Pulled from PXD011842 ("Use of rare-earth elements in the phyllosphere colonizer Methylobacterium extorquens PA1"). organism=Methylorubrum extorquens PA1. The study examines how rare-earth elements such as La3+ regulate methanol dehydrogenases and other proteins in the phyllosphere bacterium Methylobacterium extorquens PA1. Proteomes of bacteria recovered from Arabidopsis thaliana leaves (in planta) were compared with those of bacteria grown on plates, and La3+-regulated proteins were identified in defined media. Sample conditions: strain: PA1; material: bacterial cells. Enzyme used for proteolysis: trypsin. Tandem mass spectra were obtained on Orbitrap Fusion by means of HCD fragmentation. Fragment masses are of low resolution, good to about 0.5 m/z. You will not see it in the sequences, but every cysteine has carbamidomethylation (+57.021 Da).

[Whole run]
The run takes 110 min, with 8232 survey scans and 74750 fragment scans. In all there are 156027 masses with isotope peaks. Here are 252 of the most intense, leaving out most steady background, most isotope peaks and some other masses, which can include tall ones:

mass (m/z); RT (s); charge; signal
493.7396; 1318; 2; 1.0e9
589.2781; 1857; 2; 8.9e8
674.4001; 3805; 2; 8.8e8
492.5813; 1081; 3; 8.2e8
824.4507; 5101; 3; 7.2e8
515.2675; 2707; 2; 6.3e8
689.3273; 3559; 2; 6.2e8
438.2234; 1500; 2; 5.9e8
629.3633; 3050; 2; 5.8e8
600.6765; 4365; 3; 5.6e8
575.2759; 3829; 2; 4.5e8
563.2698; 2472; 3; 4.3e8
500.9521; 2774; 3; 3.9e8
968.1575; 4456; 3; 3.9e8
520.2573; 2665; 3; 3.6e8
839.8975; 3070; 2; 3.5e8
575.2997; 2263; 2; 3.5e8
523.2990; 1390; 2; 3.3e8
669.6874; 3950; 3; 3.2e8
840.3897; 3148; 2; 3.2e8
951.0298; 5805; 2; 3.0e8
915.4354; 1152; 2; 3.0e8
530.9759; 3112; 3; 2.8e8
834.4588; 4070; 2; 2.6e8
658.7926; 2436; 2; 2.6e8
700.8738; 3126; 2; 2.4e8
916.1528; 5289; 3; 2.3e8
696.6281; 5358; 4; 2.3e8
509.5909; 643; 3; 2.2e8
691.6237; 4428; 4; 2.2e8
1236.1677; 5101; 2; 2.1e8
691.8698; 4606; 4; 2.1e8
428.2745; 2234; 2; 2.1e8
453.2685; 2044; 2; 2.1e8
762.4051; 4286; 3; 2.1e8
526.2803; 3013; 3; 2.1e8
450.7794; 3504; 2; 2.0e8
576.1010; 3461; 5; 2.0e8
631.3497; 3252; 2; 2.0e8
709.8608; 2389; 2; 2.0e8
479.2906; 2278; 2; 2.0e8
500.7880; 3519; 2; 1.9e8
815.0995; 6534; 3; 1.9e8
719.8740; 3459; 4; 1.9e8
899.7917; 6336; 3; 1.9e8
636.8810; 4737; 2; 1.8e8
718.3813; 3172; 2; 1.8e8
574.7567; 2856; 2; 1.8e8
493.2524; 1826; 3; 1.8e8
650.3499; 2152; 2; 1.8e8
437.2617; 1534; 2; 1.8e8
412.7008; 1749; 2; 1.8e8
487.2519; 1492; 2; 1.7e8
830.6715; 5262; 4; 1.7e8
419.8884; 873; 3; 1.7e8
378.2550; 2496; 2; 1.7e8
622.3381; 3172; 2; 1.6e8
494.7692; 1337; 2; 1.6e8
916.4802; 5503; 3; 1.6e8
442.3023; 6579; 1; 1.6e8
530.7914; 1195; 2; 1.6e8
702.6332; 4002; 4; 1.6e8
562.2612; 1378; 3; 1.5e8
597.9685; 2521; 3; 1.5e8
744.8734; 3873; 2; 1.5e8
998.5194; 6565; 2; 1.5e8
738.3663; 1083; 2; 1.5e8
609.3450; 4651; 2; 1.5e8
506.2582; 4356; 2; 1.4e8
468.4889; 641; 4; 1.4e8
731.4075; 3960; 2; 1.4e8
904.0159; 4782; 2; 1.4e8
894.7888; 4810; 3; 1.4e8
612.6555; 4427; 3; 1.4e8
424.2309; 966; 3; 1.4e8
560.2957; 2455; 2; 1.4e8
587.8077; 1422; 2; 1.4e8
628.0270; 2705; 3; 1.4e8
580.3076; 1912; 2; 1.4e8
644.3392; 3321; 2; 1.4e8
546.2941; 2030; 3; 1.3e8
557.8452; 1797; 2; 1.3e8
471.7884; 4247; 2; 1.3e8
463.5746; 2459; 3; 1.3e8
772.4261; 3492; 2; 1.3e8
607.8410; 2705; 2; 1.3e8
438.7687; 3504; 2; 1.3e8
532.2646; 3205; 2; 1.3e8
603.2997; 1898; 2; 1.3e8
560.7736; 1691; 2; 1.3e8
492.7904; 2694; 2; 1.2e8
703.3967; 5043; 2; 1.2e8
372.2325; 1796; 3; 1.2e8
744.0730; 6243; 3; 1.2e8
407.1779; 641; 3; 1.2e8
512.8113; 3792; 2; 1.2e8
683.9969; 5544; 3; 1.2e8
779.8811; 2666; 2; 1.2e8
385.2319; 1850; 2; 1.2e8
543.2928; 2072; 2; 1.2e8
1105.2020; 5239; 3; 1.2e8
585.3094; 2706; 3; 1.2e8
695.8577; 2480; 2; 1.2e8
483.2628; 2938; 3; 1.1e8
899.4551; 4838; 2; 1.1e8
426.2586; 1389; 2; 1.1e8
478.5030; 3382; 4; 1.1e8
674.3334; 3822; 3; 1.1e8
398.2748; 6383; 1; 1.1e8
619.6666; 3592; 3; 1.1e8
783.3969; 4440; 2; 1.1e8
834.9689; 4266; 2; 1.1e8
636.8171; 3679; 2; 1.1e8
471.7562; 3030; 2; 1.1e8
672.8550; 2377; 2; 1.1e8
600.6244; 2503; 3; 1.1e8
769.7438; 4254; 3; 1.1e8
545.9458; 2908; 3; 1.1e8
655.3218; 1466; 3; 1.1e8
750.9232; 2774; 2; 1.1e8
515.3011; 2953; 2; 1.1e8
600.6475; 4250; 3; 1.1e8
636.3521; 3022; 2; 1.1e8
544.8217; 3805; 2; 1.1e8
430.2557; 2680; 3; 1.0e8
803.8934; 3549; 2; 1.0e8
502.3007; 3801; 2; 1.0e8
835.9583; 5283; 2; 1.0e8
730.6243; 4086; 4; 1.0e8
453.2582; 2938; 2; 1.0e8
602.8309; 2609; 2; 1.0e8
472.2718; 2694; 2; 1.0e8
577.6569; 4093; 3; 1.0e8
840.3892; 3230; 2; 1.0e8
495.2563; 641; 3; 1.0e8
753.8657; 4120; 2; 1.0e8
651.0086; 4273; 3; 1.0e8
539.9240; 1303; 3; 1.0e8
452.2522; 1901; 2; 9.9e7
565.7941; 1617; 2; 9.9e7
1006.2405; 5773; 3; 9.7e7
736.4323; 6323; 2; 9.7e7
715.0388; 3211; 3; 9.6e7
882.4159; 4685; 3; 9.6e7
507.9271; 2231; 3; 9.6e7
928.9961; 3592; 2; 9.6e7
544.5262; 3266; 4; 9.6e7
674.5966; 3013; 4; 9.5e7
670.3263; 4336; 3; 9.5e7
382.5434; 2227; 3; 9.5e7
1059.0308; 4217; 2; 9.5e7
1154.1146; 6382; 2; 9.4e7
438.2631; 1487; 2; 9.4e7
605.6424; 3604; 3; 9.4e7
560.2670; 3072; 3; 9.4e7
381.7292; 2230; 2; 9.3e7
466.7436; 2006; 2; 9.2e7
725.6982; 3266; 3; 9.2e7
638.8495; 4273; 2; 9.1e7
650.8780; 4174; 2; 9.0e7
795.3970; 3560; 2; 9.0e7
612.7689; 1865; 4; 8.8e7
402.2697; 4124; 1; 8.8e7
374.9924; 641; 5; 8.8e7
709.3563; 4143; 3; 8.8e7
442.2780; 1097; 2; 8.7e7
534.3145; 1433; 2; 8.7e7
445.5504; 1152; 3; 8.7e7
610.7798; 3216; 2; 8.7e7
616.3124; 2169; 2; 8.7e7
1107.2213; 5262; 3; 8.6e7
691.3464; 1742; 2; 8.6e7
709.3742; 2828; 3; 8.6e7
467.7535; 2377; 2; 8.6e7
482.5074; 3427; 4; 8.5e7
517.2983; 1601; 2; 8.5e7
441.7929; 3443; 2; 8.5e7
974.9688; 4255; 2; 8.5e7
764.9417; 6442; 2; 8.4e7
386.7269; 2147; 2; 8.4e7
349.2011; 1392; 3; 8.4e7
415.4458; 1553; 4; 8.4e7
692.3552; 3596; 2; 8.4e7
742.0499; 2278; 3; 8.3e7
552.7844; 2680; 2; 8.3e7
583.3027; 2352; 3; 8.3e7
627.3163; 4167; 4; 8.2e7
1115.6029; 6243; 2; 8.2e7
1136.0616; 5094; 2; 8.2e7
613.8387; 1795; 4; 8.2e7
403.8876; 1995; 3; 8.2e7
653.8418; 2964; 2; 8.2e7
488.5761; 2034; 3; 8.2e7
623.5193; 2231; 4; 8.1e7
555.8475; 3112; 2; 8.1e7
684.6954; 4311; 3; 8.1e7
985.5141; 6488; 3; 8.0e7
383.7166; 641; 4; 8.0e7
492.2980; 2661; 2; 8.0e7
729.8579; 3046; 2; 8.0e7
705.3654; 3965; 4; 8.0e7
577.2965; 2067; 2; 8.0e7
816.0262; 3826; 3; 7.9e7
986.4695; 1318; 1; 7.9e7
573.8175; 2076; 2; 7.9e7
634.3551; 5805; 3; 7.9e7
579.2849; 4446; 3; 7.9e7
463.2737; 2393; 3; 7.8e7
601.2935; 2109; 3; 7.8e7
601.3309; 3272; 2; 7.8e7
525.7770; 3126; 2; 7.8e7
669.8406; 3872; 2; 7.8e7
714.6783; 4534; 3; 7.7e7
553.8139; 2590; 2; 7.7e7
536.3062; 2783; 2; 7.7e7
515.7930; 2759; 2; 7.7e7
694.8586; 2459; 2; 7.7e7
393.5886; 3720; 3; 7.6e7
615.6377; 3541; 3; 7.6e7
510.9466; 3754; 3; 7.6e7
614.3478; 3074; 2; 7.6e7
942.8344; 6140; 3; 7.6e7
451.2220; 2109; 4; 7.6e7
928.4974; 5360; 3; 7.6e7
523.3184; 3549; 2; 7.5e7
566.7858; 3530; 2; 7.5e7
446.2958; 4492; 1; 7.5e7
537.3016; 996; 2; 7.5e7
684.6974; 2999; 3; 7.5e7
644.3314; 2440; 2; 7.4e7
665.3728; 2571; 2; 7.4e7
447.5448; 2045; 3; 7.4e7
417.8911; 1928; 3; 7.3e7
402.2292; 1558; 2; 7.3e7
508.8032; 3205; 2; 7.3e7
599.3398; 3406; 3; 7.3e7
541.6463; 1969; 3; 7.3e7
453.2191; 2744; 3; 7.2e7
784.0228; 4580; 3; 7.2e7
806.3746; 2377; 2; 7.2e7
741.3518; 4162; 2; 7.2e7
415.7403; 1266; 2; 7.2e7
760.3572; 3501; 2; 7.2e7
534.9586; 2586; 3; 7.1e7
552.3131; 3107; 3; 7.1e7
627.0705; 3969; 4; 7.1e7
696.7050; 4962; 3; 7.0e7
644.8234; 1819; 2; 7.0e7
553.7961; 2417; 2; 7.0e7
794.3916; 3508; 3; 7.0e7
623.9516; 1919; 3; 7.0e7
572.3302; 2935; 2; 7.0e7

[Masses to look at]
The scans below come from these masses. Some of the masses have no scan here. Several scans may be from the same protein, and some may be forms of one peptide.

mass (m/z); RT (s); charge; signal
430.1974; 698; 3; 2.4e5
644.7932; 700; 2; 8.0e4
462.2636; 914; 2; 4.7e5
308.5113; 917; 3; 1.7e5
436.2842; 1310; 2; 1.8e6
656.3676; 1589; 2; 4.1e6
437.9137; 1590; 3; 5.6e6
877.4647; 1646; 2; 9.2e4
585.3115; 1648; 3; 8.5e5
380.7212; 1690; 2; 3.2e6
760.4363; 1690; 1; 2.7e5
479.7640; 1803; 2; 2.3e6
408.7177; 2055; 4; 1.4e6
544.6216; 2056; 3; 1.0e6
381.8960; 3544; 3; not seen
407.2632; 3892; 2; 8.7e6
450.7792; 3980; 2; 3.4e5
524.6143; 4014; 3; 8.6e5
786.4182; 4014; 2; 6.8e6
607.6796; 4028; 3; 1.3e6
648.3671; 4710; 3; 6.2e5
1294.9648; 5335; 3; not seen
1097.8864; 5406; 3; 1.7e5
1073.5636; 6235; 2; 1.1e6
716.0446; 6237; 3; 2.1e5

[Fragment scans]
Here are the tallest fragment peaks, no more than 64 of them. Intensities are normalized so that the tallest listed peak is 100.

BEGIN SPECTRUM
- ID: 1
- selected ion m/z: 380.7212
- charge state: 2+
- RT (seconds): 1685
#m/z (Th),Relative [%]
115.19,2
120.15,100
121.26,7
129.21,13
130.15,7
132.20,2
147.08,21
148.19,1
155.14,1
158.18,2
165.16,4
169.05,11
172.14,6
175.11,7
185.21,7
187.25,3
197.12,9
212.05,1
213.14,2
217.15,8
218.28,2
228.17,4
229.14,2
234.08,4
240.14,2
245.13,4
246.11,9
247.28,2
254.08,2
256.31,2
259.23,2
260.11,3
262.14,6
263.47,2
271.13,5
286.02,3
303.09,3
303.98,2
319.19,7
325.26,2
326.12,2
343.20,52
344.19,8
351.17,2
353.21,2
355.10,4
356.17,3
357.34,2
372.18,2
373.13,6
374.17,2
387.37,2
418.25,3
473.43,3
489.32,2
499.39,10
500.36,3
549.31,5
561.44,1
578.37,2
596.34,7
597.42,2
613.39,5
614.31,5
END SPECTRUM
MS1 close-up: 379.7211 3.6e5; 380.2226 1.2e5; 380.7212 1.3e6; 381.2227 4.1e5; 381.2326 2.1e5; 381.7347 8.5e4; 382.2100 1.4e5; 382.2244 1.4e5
Putative peptide: FNGVPVK (prob. 0.99)
Protein: Probable periplasmic serine endoprotease DegP-like (KEC54_14970, A0AAX3W8X0, Methylorubrum extorquens)
Interpreted peaks:
129.21  y1-H2O
147.08  y1
228.17  y2-H2O
234.08  a2
245.13  b2-NH3
246.11  y2
262.14  b2
319.19  b3
325.26  y3-H2O
343.20  y3
418.25  b4
499.39  y5
500.36  y5 isotope
613.39  y6

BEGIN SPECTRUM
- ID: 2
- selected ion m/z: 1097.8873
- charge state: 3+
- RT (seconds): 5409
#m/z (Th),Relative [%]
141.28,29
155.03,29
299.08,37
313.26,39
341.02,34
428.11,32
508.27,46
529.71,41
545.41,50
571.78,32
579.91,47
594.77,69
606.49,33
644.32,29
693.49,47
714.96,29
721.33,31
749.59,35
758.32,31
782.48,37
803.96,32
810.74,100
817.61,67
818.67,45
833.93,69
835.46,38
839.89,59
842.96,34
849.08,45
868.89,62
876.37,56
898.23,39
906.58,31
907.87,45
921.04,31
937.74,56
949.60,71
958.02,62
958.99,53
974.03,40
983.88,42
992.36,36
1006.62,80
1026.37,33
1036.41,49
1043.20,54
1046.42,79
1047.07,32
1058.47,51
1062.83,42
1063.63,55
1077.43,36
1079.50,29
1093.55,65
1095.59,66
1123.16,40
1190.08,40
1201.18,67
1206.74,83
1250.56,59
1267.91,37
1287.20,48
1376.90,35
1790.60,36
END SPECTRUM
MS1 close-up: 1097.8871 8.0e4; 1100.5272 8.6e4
Putative peptide: no reliable match

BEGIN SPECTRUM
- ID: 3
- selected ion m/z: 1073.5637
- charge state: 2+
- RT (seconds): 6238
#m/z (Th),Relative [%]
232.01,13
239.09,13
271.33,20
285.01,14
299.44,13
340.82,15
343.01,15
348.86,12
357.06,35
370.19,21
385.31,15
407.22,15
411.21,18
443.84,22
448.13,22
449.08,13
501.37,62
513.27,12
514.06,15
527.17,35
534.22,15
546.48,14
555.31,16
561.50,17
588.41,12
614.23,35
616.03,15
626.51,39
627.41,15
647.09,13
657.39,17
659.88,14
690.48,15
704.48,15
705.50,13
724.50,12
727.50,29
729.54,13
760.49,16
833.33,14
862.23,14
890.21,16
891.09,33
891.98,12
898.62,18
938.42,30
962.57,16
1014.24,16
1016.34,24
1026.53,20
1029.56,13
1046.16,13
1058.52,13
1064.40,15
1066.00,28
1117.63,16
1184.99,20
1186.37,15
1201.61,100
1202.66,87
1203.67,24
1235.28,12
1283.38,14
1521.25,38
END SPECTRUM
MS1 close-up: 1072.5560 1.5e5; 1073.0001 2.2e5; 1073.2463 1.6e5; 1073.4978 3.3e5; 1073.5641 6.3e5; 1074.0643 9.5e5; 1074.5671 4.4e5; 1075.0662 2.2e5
Putative peptide: AGIDLGVYGVPETFIIGPDGR (prob. 0.90)
Protein: Periplasmic protein thiol:disulfide oxidoreductase, cytochrome c-type biogenesis (ccmG, A0A2N9ARF2, Methylorubrum extorquens)
Interpreted peaks:
232.01  y2
357.06  b4
501.37  y5
527.17  b6
614.23  y6
626.51  b7
627.41  b7 isotope
727.50  y7
1064.40  precursor-H2O^2+
1201.61  y11
1202.66  y11 isotope

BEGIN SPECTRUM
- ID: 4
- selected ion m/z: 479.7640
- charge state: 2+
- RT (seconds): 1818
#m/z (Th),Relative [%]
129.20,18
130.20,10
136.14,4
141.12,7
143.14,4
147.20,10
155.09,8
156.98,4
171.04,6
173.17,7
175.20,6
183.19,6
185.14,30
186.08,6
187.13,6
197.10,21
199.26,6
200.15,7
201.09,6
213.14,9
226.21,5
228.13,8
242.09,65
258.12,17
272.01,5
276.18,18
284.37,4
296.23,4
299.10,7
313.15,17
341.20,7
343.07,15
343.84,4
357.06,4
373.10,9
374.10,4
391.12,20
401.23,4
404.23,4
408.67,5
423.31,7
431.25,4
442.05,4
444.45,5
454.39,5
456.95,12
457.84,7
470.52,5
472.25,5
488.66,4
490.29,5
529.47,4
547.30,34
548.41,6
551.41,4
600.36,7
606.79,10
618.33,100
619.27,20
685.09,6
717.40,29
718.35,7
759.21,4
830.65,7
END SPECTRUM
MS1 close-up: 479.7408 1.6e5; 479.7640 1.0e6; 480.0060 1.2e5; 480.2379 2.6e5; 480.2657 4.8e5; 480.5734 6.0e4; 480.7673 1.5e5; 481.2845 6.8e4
Putative peptide: GALVAGVDEK (prob. 0.99)
Protein: Probable periplasmic serine endoprotease DegP-like (KEC54_14970, A0AAX3W8X0, Methylorubrum extorquens)
Interpreted peaks:
129.20  b2 or y1-H2O
147.20  y1
242.09  b3
258.12  y2-H2O
276.18  y2
313.15  a4
341.20  b4
373.10  y3-H2O
391.12  y3
472.25  y4-H2O
490.29  y4
547.30  y5
548.41  y5 isotope
600.36  y6-H2O
618.33  y6
619.27  y6 isotope
717.40  y7
718.35  y7 isotope

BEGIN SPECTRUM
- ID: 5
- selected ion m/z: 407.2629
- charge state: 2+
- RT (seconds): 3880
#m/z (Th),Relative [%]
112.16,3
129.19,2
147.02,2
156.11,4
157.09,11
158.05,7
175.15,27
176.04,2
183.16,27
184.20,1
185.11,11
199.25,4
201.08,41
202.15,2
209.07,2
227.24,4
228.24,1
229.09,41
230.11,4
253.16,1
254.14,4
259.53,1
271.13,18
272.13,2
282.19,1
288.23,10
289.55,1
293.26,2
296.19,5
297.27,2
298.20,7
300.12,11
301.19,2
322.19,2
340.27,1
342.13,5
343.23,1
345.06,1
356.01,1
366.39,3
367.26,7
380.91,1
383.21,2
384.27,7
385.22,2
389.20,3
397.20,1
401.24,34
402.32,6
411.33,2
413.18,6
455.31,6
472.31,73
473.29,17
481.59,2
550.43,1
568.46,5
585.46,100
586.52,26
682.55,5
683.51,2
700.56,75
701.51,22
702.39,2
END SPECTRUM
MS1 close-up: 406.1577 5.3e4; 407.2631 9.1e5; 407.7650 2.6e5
Putative peptide: IDLALLR (prob. 0.65); else LDIAILR (prob. 0.30)
Protein: Probable periplasmic serine endoprotease DegP-like (KEC54_14970, A0AAX3W8X0, Methylorubrum extorquens)
Interpreted peaks (best match):
157.09  y1-H2O
175.15  y1
201.08  a2
229.09  b2
271.13  y2-NH3
288.23  y2
293.26  y5^2+
342.13  b3
383.21  y3-H2O
384.27  y3-NH3
401.24  y3
402.32  y3 isotope
413.18  b4
455.31  y4-NH3
472.31  y4
473.29  y4 isotope
568.46  y5-NH3
585.46  y5
586.52  y5 isotope
700.56  y6
701.51  y6 isotope

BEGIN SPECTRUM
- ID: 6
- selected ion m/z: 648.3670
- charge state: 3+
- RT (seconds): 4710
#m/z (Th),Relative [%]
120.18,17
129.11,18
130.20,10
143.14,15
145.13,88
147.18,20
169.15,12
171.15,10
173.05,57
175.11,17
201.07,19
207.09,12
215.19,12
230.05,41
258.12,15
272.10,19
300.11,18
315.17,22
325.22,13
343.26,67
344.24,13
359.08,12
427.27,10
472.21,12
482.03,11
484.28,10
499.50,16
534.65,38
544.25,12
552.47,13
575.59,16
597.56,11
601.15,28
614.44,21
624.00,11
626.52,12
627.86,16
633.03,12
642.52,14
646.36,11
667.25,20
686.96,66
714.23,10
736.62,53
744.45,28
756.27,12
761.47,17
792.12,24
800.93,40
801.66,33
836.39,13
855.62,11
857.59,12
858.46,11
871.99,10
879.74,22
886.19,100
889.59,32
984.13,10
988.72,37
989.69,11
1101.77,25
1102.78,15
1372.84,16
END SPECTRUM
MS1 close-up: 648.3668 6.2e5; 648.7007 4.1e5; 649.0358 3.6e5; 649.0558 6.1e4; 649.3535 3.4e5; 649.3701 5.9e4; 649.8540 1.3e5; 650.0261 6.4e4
Putative peptide: TAGLEVGDVIVKFN[+0.9840]GVPVK (prob. 0.95)
Protein: Probable periplasmic serine endoprotease DegP-like (KEC54_14970, A0AAX3W8X0, Methylorubrum extorquens)
Interpreted peaks:
120.18  immonium F
129.11  y1-H2O
145.13  a2
147.18  y1
173.05  b2
230.05  b3
325.22  b4-H2O or y3-H2O
343.26  y3 or b4
472.21  b5
499.50  y5
534.65  y15^3+
601.15  y11^2+
614.44  y6
642.52  precursor-H2O^3+
686.96  y13^2+
736.62  y14^2+
744.45  y7-NH3
761.47  y7
792.12  b16-H2O^2+ or y15-H2O^2+
800.93  y15^2+ or b16^2+
857.59  y16^2+
886.19  y17^2+
889.59  y8
988.72  y9
989.69  y9 isotope
1101.77  y10
1102.78  y10 isotope
1372.84  y13

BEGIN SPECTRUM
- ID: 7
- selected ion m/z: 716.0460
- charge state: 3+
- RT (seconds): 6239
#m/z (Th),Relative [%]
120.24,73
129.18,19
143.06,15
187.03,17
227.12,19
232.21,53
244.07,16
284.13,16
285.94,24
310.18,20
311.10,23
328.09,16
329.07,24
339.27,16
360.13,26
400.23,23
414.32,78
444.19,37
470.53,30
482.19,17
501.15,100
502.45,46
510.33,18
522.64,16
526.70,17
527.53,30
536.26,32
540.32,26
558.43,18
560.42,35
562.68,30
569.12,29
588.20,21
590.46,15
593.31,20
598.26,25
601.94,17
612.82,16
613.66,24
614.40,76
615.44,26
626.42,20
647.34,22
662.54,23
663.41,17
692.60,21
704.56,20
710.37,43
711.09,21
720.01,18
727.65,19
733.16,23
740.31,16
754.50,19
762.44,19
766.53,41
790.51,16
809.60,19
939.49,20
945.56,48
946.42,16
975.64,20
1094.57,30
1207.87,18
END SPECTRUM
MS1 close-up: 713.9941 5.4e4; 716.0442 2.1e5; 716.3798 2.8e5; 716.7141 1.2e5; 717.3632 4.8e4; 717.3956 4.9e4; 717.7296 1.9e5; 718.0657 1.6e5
The same neutral mass as scan 3, at another charge and at about the same time. Shared peaks include that scan's b6, b7, y2, y5, y6 and y7.
Putative peptide: AGIDLGVYGVPETFIIGPDGR (prob. 0.99)
Protein: Periplasmic protein thiol:disulfide oxidoreductase, cytochrome c-type biogenesis (ccmG, A0A2N9ARF2, Methylorubrum extorquens)
Interpreted peaks:
120.24  immonium F
129.18  b2
232.21  y2
339.27  b4-H2O
444.19  y4
501.15  y5
527.53  b6
614.40  y6
615.44  y6 isotope
626.42  b7
727.65  y7
945.56  b10
946.42  b10 isotope
975.64  y9

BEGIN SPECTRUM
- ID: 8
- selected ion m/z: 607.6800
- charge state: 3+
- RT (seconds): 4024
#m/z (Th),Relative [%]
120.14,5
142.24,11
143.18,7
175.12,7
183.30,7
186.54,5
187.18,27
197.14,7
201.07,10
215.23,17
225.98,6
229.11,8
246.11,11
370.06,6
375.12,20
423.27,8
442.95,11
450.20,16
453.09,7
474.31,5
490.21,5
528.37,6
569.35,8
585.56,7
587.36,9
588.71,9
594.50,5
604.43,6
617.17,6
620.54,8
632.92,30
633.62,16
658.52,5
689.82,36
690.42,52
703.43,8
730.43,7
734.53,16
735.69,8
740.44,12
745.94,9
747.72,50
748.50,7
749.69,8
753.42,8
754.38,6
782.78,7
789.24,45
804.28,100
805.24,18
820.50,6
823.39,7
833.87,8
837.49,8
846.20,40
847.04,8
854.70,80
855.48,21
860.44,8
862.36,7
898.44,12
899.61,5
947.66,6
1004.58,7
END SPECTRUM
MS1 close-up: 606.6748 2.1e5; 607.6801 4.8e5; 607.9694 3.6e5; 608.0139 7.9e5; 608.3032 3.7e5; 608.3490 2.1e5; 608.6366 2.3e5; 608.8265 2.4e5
Putative peptide: ITIDNPLRPLTPDVTR (prob. 0.99)
Protein: Uncharacterized protein (KEC54_26035, A0AAX3WGE8, Methylorubrum extorquens)
Interpreted peaks:
175.12  y1
187.18  a2
197.14  b2-H2O
215.23  b2
375.12  y3
442.95  b4
450.20  y8^2+
490.21  y4
569.35  y5-H2O
587.36  y5
632.92  y11^2+
689.82  y12^2+
747.72  y13^2+
804.28  y14^2+
854.70  y15^2+
898.44  y8
899.61  y8 isotope

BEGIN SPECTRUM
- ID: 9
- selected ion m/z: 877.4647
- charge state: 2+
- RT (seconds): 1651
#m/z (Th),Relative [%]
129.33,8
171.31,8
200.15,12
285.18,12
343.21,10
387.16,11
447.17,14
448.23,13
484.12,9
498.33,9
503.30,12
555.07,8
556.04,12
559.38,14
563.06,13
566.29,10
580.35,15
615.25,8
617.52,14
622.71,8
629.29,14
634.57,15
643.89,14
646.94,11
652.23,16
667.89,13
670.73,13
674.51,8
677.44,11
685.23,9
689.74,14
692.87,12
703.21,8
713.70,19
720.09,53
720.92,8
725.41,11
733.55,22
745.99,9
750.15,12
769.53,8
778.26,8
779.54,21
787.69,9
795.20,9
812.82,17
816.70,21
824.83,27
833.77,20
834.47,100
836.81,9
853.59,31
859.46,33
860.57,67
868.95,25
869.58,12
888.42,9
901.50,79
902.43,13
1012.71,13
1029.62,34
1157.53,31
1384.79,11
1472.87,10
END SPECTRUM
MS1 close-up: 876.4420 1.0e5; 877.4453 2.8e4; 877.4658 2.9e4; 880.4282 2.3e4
Putative peptide: AQVANLKQPEAESVNR (prob. 0.90)
Protein: Probable periplasmic serine endoprotease DegP-like (KEC54_14970, A0AAX3W8X0, Methylorubrum extorquens)
Interpreted peaks:
200.15  b2
484.12  b5
580.35  b6-NH3
692.87  y12^2+
725.41  b7
733.55  b14^2+
778.26  y14^2+
853.59  b8
901.50  y8
902.43  y8 isotope
1029.62  y9
1157.53  y10
1384.79  y12

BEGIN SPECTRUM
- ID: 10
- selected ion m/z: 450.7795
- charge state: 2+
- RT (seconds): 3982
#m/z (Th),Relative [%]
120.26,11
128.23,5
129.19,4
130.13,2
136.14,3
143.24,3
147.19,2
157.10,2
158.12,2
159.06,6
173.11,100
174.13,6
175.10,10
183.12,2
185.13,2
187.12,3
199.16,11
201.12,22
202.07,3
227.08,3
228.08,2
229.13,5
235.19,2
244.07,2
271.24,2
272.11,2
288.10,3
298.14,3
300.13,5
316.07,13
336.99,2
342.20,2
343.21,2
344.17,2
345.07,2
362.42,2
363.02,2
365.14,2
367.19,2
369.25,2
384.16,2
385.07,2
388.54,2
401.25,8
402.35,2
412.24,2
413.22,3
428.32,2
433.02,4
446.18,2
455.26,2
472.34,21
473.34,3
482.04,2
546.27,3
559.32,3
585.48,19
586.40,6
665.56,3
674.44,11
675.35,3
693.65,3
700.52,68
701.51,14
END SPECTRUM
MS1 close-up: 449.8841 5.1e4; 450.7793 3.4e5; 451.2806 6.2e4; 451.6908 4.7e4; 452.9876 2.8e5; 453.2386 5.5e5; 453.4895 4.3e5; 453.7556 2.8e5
Putative peptide: SIDLALLR (prob. 0.95)
Protein: a variant or close relative of Probable periplasmic serine endoprotease DegP-like (KEC54_14970, A0AAX3W8X0, Methylorubrum extorquens)
Interpreted peaks:
157.10  y1-H2O
173.11  a2
175.10  y1
201.12  b2
298.14  b3-H2O
316.07  b3
401.25  y3
402.35  y3 isotope
472.34  y4
473.34  y4 isotope
585.48  y5
586.40  y5 isotope
700.52  y6
701.51  y6 isotope

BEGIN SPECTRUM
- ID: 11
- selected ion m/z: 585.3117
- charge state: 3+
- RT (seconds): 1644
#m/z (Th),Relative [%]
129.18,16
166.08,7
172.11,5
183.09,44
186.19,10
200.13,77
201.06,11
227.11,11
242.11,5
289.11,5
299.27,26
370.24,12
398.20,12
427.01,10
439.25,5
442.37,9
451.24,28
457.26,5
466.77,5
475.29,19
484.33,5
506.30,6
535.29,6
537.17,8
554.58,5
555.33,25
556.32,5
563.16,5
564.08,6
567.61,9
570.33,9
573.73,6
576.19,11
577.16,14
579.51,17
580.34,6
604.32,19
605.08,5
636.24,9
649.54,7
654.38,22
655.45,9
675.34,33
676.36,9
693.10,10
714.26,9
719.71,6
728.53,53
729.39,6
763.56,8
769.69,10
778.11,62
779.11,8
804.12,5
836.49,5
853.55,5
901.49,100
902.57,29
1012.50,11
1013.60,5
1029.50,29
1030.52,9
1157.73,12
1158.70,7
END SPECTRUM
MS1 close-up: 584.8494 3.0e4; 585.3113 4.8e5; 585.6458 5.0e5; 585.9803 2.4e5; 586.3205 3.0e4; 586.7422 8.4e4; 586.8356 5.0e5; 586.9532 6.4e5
Same neutral mass as scan 9, in a different charge state and at about the same time. The peaks in common include scan 9's b2, b5, b8, y8, y9, y10, y12^2+ and y14^2+.
Putative peptide: AQVANLKQPEAESVNR (prob. 0.99)
Protein: Probable periplasmic serine endoprotease DegP-like (KEC54_14970, A0AAX3W8X0, Methylorubrum extorquens)
Interpreted peaks:
172.11  a2
183.09  b2-NH3
200.13  b2
289.11  y2
299.27  b3
370.24  b4
442.37  y8-H2O^2+
451.24  y8^2+
457.26  y4-H2O
466.77  b9-H2O^2+
475.29  y4
484.33  b5
506.30  y9-H2O^2+
570.33  y10-H2O^2+
576.19  b11^2+
604.32  y5
636.24  y11^2+
675.34  y6
676.36  y6 isotope
693.10  y12^2+
728.53  y13^2+
778.11  y14^2+
836.49  b8-NH3
853.55  b8
901.49  y8
902.57  y8 isotope
1012.50  y9-NH3
1013.60  y9-NH3 isotope
1029.50  y9
1030.52  y9 isotope
1157.73  y10
1158.70  y10 isotope

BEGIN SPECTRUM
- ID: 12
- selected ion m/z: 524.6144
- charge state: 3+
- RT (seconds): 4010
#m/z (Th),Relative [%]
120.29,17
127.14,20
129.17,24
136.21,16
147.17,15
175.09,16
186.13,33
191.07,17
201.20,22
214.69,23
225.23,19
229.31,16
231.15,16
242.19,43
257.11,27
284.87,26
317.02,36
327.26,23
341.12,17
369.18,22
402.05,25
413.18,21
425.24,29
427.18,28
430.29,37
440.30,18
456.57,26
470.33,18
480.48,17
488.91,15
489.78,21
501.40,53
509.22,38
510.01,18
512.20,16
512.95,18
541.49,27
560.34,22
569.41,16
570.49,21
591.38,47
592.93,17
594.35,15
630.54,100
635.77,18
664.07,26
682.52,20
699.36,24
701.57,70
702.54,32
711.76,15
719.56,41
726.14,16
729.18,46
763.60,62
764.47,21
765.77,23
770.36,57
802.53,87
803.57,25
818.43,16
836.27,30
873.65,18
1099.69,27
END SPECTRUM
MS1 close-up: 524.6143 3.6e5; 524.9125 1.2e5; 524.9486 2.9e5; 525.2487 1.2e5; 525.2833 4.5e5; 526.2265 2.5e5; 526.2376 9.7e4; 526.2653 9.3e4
Putative peptide: IQNVDEATAEALGLK (prob. 0.99)
Protein: Probable periplasmic serine endoprotease DegP-like (KEC54_14970, A0AAX3W8X0, Methylorubrum extorquens)
Interpreted peaks:
129.17  y1-H2O
147.17  y1
225.23  b2-NH3
242.19  b2
317.02  y3
402.05  y8^2+
430.29  y4
501.40  y5
570.49  b5
630.54  y6
699.36  b6
701.57  y7
702.54  y7 isotope
770.36  b7
802.53  y8
803.57  y8 isotope
873.65  y9

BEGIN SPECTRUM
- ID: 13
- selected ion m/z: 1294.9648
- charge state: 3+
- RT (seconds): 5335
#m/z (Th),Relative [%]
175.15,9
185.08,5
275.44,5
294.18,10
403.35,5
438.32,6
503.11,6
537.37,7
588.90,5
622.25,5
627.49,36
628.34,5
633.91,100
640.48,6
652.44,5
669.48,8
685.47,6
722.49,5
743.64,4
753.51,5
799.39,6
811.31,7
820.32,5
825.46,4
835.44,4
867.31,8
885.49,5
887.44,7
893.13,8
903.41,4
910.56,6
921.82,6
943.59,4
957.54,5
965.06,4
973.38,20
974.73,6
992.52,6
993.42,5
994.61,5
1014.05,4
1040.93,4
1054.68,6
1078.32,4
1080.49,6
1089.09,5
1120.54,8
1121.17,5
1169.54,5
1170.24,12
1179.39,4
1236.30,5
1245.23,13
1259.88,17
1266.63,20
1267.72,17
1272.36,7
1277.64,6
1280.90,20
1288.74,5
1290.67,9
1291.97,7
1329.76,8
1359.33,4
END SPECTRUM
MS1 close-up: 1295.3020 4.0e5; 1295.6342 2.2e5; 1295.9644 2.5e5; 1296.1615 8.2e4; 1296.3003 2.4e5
Putative peptide: AADTPPAEPAASPIPSAVPSPTGMNFAAPPVACDPGQAVR (prob. 0.90)
Protein: Uncharacterized protein (KEC54_26035, A0AAX3WGE8, Methylorubrum extorquens)
Interpreted peaks:
175.15  y1
627.49  y6
628.34  y6 isotope
633.91  y12^2+
669.48  y13^2+
753.51  b8
835.44  y16^2+
885.49  y8-NH3
903.41  b10-H2O
973.38  y9
992.52  b11
993.42  b11 isotope
1120.54  y22^2+
1169.54  y11
1170.24  y23^2+
1266.63  y12
1267.72  y12 isotope

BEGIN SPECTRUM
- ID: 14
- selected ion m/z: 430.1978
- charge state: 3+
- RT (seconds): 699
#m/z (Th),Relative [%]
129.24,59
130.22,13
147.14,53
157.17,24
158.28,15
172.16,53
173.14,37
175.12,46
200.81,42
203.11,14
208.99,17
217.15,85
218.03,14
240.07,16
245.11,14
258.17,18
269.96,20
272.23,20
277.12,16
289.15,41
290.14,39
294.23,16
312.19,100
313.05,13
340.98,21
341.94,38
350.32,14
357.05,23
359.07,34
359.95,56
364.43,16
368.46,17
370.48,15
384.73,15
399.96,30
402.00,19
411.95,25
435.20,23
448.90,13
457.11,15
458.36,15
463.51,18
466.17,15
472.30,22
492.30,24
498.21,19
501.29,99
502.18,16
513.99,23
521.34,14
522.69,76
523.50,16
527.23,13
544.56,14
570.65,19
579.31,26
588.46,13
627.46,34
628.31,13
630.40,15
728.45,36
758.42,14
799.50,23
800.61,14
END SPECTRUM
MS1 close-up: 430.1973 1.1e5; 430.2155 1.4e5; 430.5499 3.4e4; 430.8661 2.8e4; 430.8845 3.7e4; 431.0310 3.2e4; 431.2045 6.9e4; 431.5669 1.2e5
Putative peptide: LSSSDATEADHR (prob. 0.99)
Protein: Putative iron siderophore sensor protein FecR (TK0001_1777, A0A2N9AM07, Methylorubrum extorquens)
Interpreted peaks:
175.12  y1
294.23  y2-H2O
312.19  y2
472.30  b5-H2O
498.21  y4
501.29  y9^2+
588.46  y11^2+
627.46  y5
628.31  y5 isotope
728.45  y6
799.50  y7
800.61  y7 isotope

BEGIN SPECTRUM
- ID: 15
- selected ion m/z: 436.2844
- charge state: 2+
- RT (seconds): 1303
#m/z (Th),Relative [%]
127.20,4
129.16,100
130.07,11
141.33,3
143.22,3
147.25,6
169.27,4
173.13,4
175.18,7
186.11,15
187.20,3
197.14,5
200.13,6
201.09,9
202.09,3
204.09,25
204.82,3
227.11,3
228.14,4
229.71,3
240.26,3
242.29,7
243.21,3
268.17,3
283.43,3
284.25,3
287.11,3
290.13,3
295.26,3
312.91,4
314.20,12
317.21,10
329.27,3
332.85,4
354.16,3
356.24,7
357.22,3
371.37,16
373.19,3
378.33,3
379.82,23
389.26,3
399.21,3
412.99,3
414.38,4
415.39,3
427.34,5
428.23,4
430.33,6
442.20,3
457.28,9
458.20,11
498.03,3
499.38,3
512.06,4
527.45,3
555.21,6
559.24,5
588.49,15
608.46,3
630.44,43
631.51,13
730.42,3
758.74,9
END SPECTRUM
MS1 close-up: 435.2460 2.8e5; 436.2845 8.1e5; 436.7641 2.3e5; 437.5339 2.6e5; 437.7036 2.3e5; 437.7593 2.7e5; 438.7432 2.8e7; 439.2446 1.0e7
Putative peptide: LKAEIIGK (prob. 0.99)
Protein: Probable periplasmic serine endoprotease DegP-like (KEC54_14970, A0AAX3W8X0, Methylorubrum extorquens)
Interpreted peaks:
129.16  y1-H2O
147.25  y1
186.11  y2-H2O
204.09  y2
242.29  b2
295.26  b3-H2O
317.21  y3
379.82  y7^2+
430.33  y4
442.20  b4
630.44  y6
631.51  y6 isotope
758.74  y7

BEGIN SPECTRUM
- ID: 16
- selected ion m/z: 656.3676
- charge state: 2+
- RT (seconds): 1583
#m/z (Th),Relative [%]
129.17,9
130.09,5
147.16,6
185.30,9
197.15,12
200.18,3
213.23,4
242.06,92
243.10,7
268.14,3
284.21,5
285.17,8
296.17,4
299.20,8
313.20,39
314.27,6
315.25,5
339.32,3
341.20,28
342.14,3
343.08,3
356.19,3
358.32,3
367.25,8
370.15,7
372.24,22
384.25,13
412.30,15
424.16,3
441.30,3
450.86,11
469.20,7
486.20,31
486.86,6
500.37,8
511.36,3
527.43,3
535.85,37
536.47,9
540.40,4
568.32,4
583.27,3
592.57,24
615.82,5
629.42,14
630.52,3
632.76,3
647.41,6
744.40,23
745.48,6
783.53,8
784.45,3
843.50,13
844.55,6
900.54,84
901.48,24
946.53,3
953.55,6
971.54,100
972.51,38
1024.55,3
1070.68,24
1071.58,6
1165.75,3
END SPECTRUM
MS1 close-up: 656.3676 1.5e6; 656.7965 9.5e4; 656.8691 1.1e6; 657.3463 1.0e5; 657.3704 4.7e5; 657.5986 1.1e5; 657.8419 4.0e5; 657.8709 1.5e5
Against scan 4, the neutral mass is about 353.21 Da heavier. Recurring here: scan 4's b3, b4 and y1. Moved by the same mass: that scan's y2 to 629.42 (y6 here), y3 to 744.40 (y7 here), y4 to 843.50 (y8 here), y5 to 900.54 (y9 here), y6 to 971.54 (y10 here).
Putative peptide: GALVAGVDEKGPAK (prob. 0.99)
Protein: Probable periplasmic serine endoprotease DegP-like (KEC54_14970, A0AAX3W8X0, Methylorubrum extorquens)
Interpreted peaks:
129.17  b2 or y1-H2O
147.16  y1
200.18  y2-H2O
242.06  b3
313.20  a4
315.25  y3
341.20  b4
372.24  y4
384.25  a5
412.30  b5
441.30  a6
450.86  y9^2+
469.20  b6
486.20  y10^2+
500.37  y5
535.85  y11^2+
540.40  a7
568.32  b7
592.57  y12^2+
629.42  y6
630.52  y6 isotope
647.41  precursor-H2O^2+
744.40  y7
745.48  y7 isotope
843.50  y8
844.55  y8 isotope
900.54  y9
901.48  y9 isotope
953.55  y10-H2O
971.54  y10
972.51  y10 isotope
1070.68  y11
1071.58  y11 isotope

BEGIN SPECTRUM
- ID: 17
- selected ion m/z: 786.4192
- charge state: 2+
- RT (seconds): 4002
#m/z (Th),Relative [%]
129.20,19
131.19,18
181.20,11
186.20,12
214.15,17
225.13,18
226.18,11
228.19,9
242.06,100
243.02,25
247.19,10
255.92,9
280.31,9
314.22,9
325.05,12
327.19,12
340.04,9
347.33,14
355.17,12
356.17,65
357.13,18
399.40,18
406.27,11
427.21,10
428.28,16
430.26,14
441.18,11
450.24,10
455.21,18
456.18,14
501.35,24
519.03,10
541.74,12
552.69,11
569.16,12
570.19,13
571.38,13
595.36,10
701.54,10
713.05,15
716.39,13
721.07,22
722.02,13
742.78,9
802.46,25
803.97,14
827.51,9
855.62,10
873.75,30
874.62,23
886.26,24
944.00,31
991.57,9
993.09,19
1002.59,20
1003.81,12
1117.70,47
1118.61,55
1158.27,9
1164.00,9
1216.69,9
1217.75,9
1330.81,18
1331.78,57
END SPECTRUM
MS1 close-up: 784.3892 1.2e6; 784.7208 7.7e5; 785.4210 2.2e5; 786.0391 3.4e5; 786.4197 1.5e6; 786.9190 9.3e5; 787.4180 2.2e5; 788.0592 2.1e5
Same neutral mass as scan 12, at another charge and at about the same time. Shared peaks include that scan's b2, b5, y4, y5, y7, y8 and y9.
Putative peptide: IQNVDEATAEALGLK (prob. 0.99)
Protein: Probable periplasmic serine endoprotease DegP-like (KEC54_14970, A0AAX3W8X0, Methylorubrum extorquens)
Interpreted peaks:
129.20  y1-H2O
214.15  a2
225.13  b2-NH3
242.06  b2
356.17  b3
357.13  b3 isotope
427.21  a4
430.26  y4
455.21  b4
501.35  y5
570.19  b5
701.54  y7
802.46  y8
873.75  y9
1002.59  y10
1117.70  y11
1216.69  y12
1330.81  y13

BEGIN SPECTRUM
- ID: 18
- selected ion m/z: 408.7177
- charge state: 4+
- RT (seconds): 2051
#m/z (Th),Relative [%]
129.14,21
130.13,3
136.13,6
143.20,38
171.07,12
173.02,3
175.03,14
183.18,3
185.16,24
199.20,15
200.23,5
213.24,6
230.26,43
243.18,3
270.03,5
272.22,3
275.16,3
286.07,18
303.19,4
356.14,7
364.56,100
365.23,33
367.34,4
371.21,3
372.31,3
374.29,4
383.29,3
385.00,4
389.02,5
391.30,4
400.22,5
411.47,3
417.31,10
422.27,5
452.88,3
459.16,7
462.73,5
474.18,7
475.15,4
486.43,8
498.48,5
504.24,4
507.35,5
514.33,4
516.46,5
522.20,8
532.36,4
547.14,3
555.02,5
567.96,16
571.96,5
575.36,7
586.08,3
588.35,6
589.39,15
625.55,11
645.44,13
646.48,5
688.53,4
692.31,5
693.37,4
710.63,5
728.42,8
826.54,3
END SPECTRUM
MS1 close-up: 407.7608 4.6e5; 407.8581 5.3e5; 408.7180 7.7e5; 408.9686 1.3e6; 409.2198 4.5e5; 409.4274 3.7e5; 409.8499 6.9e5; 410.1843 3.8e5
Putative peptide: LVGIDYKDPGDAGRR (prob. 0.99)
Protein: Periplasmic protein thiol:disulfide oxidoreductase, cytochrome c-type biogenesis (ccmG, A0A2N9ARF2, Methylorubrum extorquens)
Interpreted peaks:
136.13  immonium Y
175.03  y1
185.16  a2
213.24  b2
230.26  y4^2+
270.03  b3
364.56  y7^2+
383.29  b4
417.31  y11^3+
422.27  y8^2+
459.16  y4
567.96  y10^2+
625.55  y11^2+
728.42  y7

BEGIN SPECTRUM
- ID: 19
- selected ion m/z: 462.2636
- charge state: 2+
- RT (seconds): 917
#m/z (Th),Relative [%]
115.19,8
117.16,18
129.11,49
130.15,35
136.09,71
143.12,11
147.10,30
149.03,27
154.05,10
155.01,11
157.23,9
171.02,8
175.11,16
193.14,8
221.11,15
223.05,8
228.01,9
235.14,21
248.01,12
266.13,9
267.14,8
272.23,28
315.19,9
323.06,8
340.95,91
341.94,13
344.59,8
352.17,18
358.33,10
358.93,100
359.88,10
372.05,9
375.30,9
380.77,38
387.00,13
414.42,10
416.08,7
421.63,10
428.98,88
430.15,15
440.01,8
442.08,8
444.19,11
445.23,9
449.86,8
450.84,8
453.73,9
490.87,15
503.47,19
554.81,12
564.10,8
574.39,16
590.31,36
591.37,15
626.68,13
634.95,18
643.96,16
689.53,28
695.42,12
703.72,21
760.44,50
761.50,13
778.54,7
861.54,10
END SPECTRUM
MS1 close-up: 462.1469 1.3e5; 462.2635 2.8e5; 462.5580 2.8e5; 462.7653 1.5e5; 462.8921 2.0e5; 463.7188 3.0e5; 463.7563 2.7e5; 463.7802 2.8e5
Putative peptide: YGIKESVK (prob. 0.99)
Protein: Probable periplasmic serine endoprotease DegP-like (KEC54_14970, A0AAX3W8X0, Methylorubrum extorquens)
Interpreted peaks:
129.11  y1-H2O
147.10  y1
193.14  a2
221.11  b2
315.19  y3-H2O
352.17  y6^2+
380.77  y7^2+
444.19  y4-H2O or b4-H2O
590.31  y5
760.44  y7
761.50  y7 isotope

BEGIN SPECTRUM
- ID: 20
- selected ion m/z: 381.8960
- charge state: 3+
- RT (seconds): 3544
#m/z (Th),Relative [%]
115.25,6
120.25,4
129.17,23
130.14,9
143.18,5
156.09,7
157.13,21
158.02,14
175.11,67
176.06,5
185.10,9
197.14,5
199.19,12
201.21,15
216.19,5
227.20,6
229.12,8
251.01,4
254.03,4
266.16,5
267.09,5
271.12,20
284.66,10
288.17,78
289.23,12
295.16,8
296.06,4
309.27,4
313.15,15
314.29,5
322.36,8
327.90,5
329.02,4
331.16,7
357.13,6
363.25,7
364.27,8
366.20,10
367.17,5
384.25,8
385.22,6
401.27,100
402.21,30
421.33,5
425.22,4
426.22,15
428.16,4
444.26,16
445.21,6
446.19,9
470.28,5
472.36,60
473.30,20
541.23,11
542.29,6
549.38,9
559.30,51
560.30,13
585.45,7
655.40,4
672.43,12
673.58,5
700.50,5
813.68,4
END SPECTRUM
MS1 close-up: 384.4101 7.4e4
Putative peptide: DSKIDLALLR (prob. 0.99)
Protein: Probable periplasmic serine endoprotease DegP-like (KEC54_14970, A0AAX3W8X0, Methylorubrum extorquens)
Interpreted peaks:
157.13  y1-H2O
175.11  y1
185.10  b2-H2O
201.21  y3^2+
271.12  b5-H2O^2+ or y2-NH3
288.17  y2
313.15  b3-H2O
331.16  b3
384.25  y3-NH3
401.27  y3
402.21  y3 isotope
426.22  b4-H2O
444.26  b4
445.21  b4 isotope
472.36  y4
473.30  y4 isotope
541.23  b5-H2O
559.30  b5
560.30  b5 isotope
585.45  y5
672.43  b6
673.58  b6 isotope
700.50  y6

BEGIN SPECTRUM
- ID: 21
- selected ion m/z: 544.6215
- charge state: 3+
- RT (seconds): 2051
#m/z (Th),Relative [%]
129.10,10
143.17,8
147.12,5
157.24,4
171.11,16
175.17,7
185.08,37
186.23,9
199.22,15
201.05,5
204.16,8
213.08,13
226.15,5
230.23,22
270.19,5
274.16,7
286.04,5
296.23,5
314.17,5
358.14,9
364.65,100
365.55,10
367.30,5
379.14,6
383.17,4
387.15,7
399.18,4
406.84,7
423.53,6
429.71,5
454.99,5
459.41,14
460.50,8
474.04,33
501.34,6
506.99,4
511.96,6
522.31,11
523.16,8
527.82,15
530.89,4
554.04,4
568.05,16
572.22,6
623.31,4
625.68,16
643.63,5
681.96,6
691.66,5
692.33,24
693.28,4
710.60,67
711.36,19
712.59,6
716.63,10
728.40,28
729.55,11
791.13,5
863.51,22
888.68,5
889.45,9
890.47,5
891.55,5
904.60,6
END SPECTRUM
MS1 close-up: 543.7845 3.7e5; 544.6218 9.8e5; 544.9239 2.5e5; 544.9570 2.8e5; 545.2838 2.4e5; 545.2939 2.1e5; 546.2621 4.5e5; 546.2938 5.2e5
Same neutral mass as scan 18, at another charge and at about the same time. Recurring here: that scan's b4, y1, y4, y4^2+, y7, y7^2+, y10^2+ and y11^2+.
Putative peptide: LVGIDYKDPGDAGRR (prob. 0.99)
Protein: Periplasmic protein thiol:disulfide oxidoreductase, cytochrome c-type biogenesis (ccmG, A0A2N9ARF2, Methylorubrum extorquens)
Interpreted peaks:
175.17  y1
185.08  a2
213.08  b2
230.23  y4^2+
270.19  b3
314.17  y2-NH3
364.65  y7^2+
383.17  b4
459.41  y4
474.04  y13^3+
568.05  y10^2+
625.68  y11^2+
681.96  y12^2+
710.60  y13^2+
728.40  y7
904.60  b8

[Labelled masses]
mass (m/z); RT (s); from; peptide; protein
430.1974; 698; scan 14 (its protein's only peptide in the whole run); LSSSDATEADHR; Putative iron siderophore sensor protein FecR (A0A2N9AM07) (rests on one peptide)
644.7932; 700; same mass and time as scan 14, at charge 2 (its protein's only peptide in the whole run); LSSSDATEADHR; Putative iron siderophore sensor protein FecR (A0A2N9AM07) (rests on one peptide)
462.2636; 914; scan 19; YGIKESVK; Probable periplasmic serine endoprotease DegP-like (A0AAX3W8X0)
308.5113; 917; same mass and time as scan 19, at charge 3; YGIKESVK; Probable periplasmic serine endoprotease DegP-like (A0AAX3W8X0)
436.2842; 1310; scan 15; LKAEIIGK; Probable periplasmic serine endoprotease DegP-like (A0AAX3W8X0)
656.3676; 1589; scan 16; GALVAGVDEKGPAK; Probable periplasmic serine endoprotease DegP-like (A0AAX3W8X0)
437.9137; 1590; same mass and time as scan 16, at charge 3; GALVAGVDEKGPAK; Probable periplasmic serine endoprotease DegP-like (A0AAX3W8X0)
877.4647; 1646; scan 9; AQVANLKQPEAESVNR; Probable periplasmic serine endoprotease DegP-like (A0AAX3W8X0)
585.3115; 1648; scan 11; AQVANLKQPEAESVNR; Probable periplasmic serine endoprotease DegP-like (A0AAX3W8X0)
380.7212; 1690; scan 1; FNGVPVK; Probable periplasmic serine endoprotease DegP-like (A0AAX3W8X0)
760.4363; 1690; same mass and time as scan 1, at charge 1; FNGVPVK; Probable periplasmic serine endoprotease DegP-like (A0AAX3W8X0)
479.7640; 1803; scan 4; GALVAGVDEK; Probable periplasmic serine endoprotease DegP-like (A0AAX3W8X0)
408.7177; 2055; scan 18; LVGIDYKDPGDAGRR; ccmG
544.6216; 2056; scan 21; LVGIDYKDPGDAGRR; ccmG
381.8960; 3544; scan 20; DSKIDLALLR; Probable periplasmic serine endoprotease DegP-like (A0AAX3W8X0)
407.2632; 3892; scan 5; IDLALLR (I or L uncertain); Probable periplasmic serine endoprotease DegP-like (A0AAX3W8X0)
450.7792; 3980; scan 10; SIDLALLR; a variant or close relative of Probable periplasmic serine endoprotease DegP-like (A0AAX3W8X0)
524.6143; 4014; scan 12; IQNVDEATAEALGLK; Probable periplasmic serine endoprotease DegP-like (A0AAX3W8X0)
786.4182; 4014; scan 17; IQNVDEATAEALGLK; Probable periplasmic serine endoprotease DegP-like (A0AAX3W8X0)
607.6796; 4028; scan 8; ITIDNPLRPLTPDVTR; Uncharacterized protein (A0AAX3WGE8)
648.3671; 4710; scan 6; TAGLEVGDVIVKFN[+0.9840]GVPVK; Probable periplasmic serine endoprotease DegP-like (A0AAX3W8X0)
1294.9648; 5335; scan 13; AADTPPAEPAASPIPSAVPSPTGMNFAAPPVACDPGQAVR; Uncharacterized protein (A0AAX3WGE8)
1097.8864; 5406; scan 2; unknown; -
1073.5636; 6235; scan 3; AGIDLGVYGVPETFIIGPDGR; ccmG
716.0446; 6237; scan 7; AGIDLGVYGVPETFIIGPDGR; ccmG

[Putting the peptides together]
- Scans 1, 4, 5, 6, 9, 10, 11, 12, 15, 16, 17, 19 and 20: 11 peptides of Probable periplasmic serine endoprotease DegP-like (KEC54_14970, A0AAX3W8X0, Methylorubrum extorquens) or of its close relatives.
- Scans 3, 7, 18 and 21: 2 peptides of Periplasmic protein thiol:disulfide oxidoreductase, cytochrome c-type biogenesis (ccmG, A0A2N9ARF2, Methylorubrum extorquens). These scans cover residues 120-134 and 154-174 of its 206 residues.
- Scans 8 and 13: 2 peptides of Uncharacterized protein (KEC54_26035, A0AAX3WGE8, Methylorubrum extorquens). These scans cover residues 71-110 and 127-142 of its 290 residues.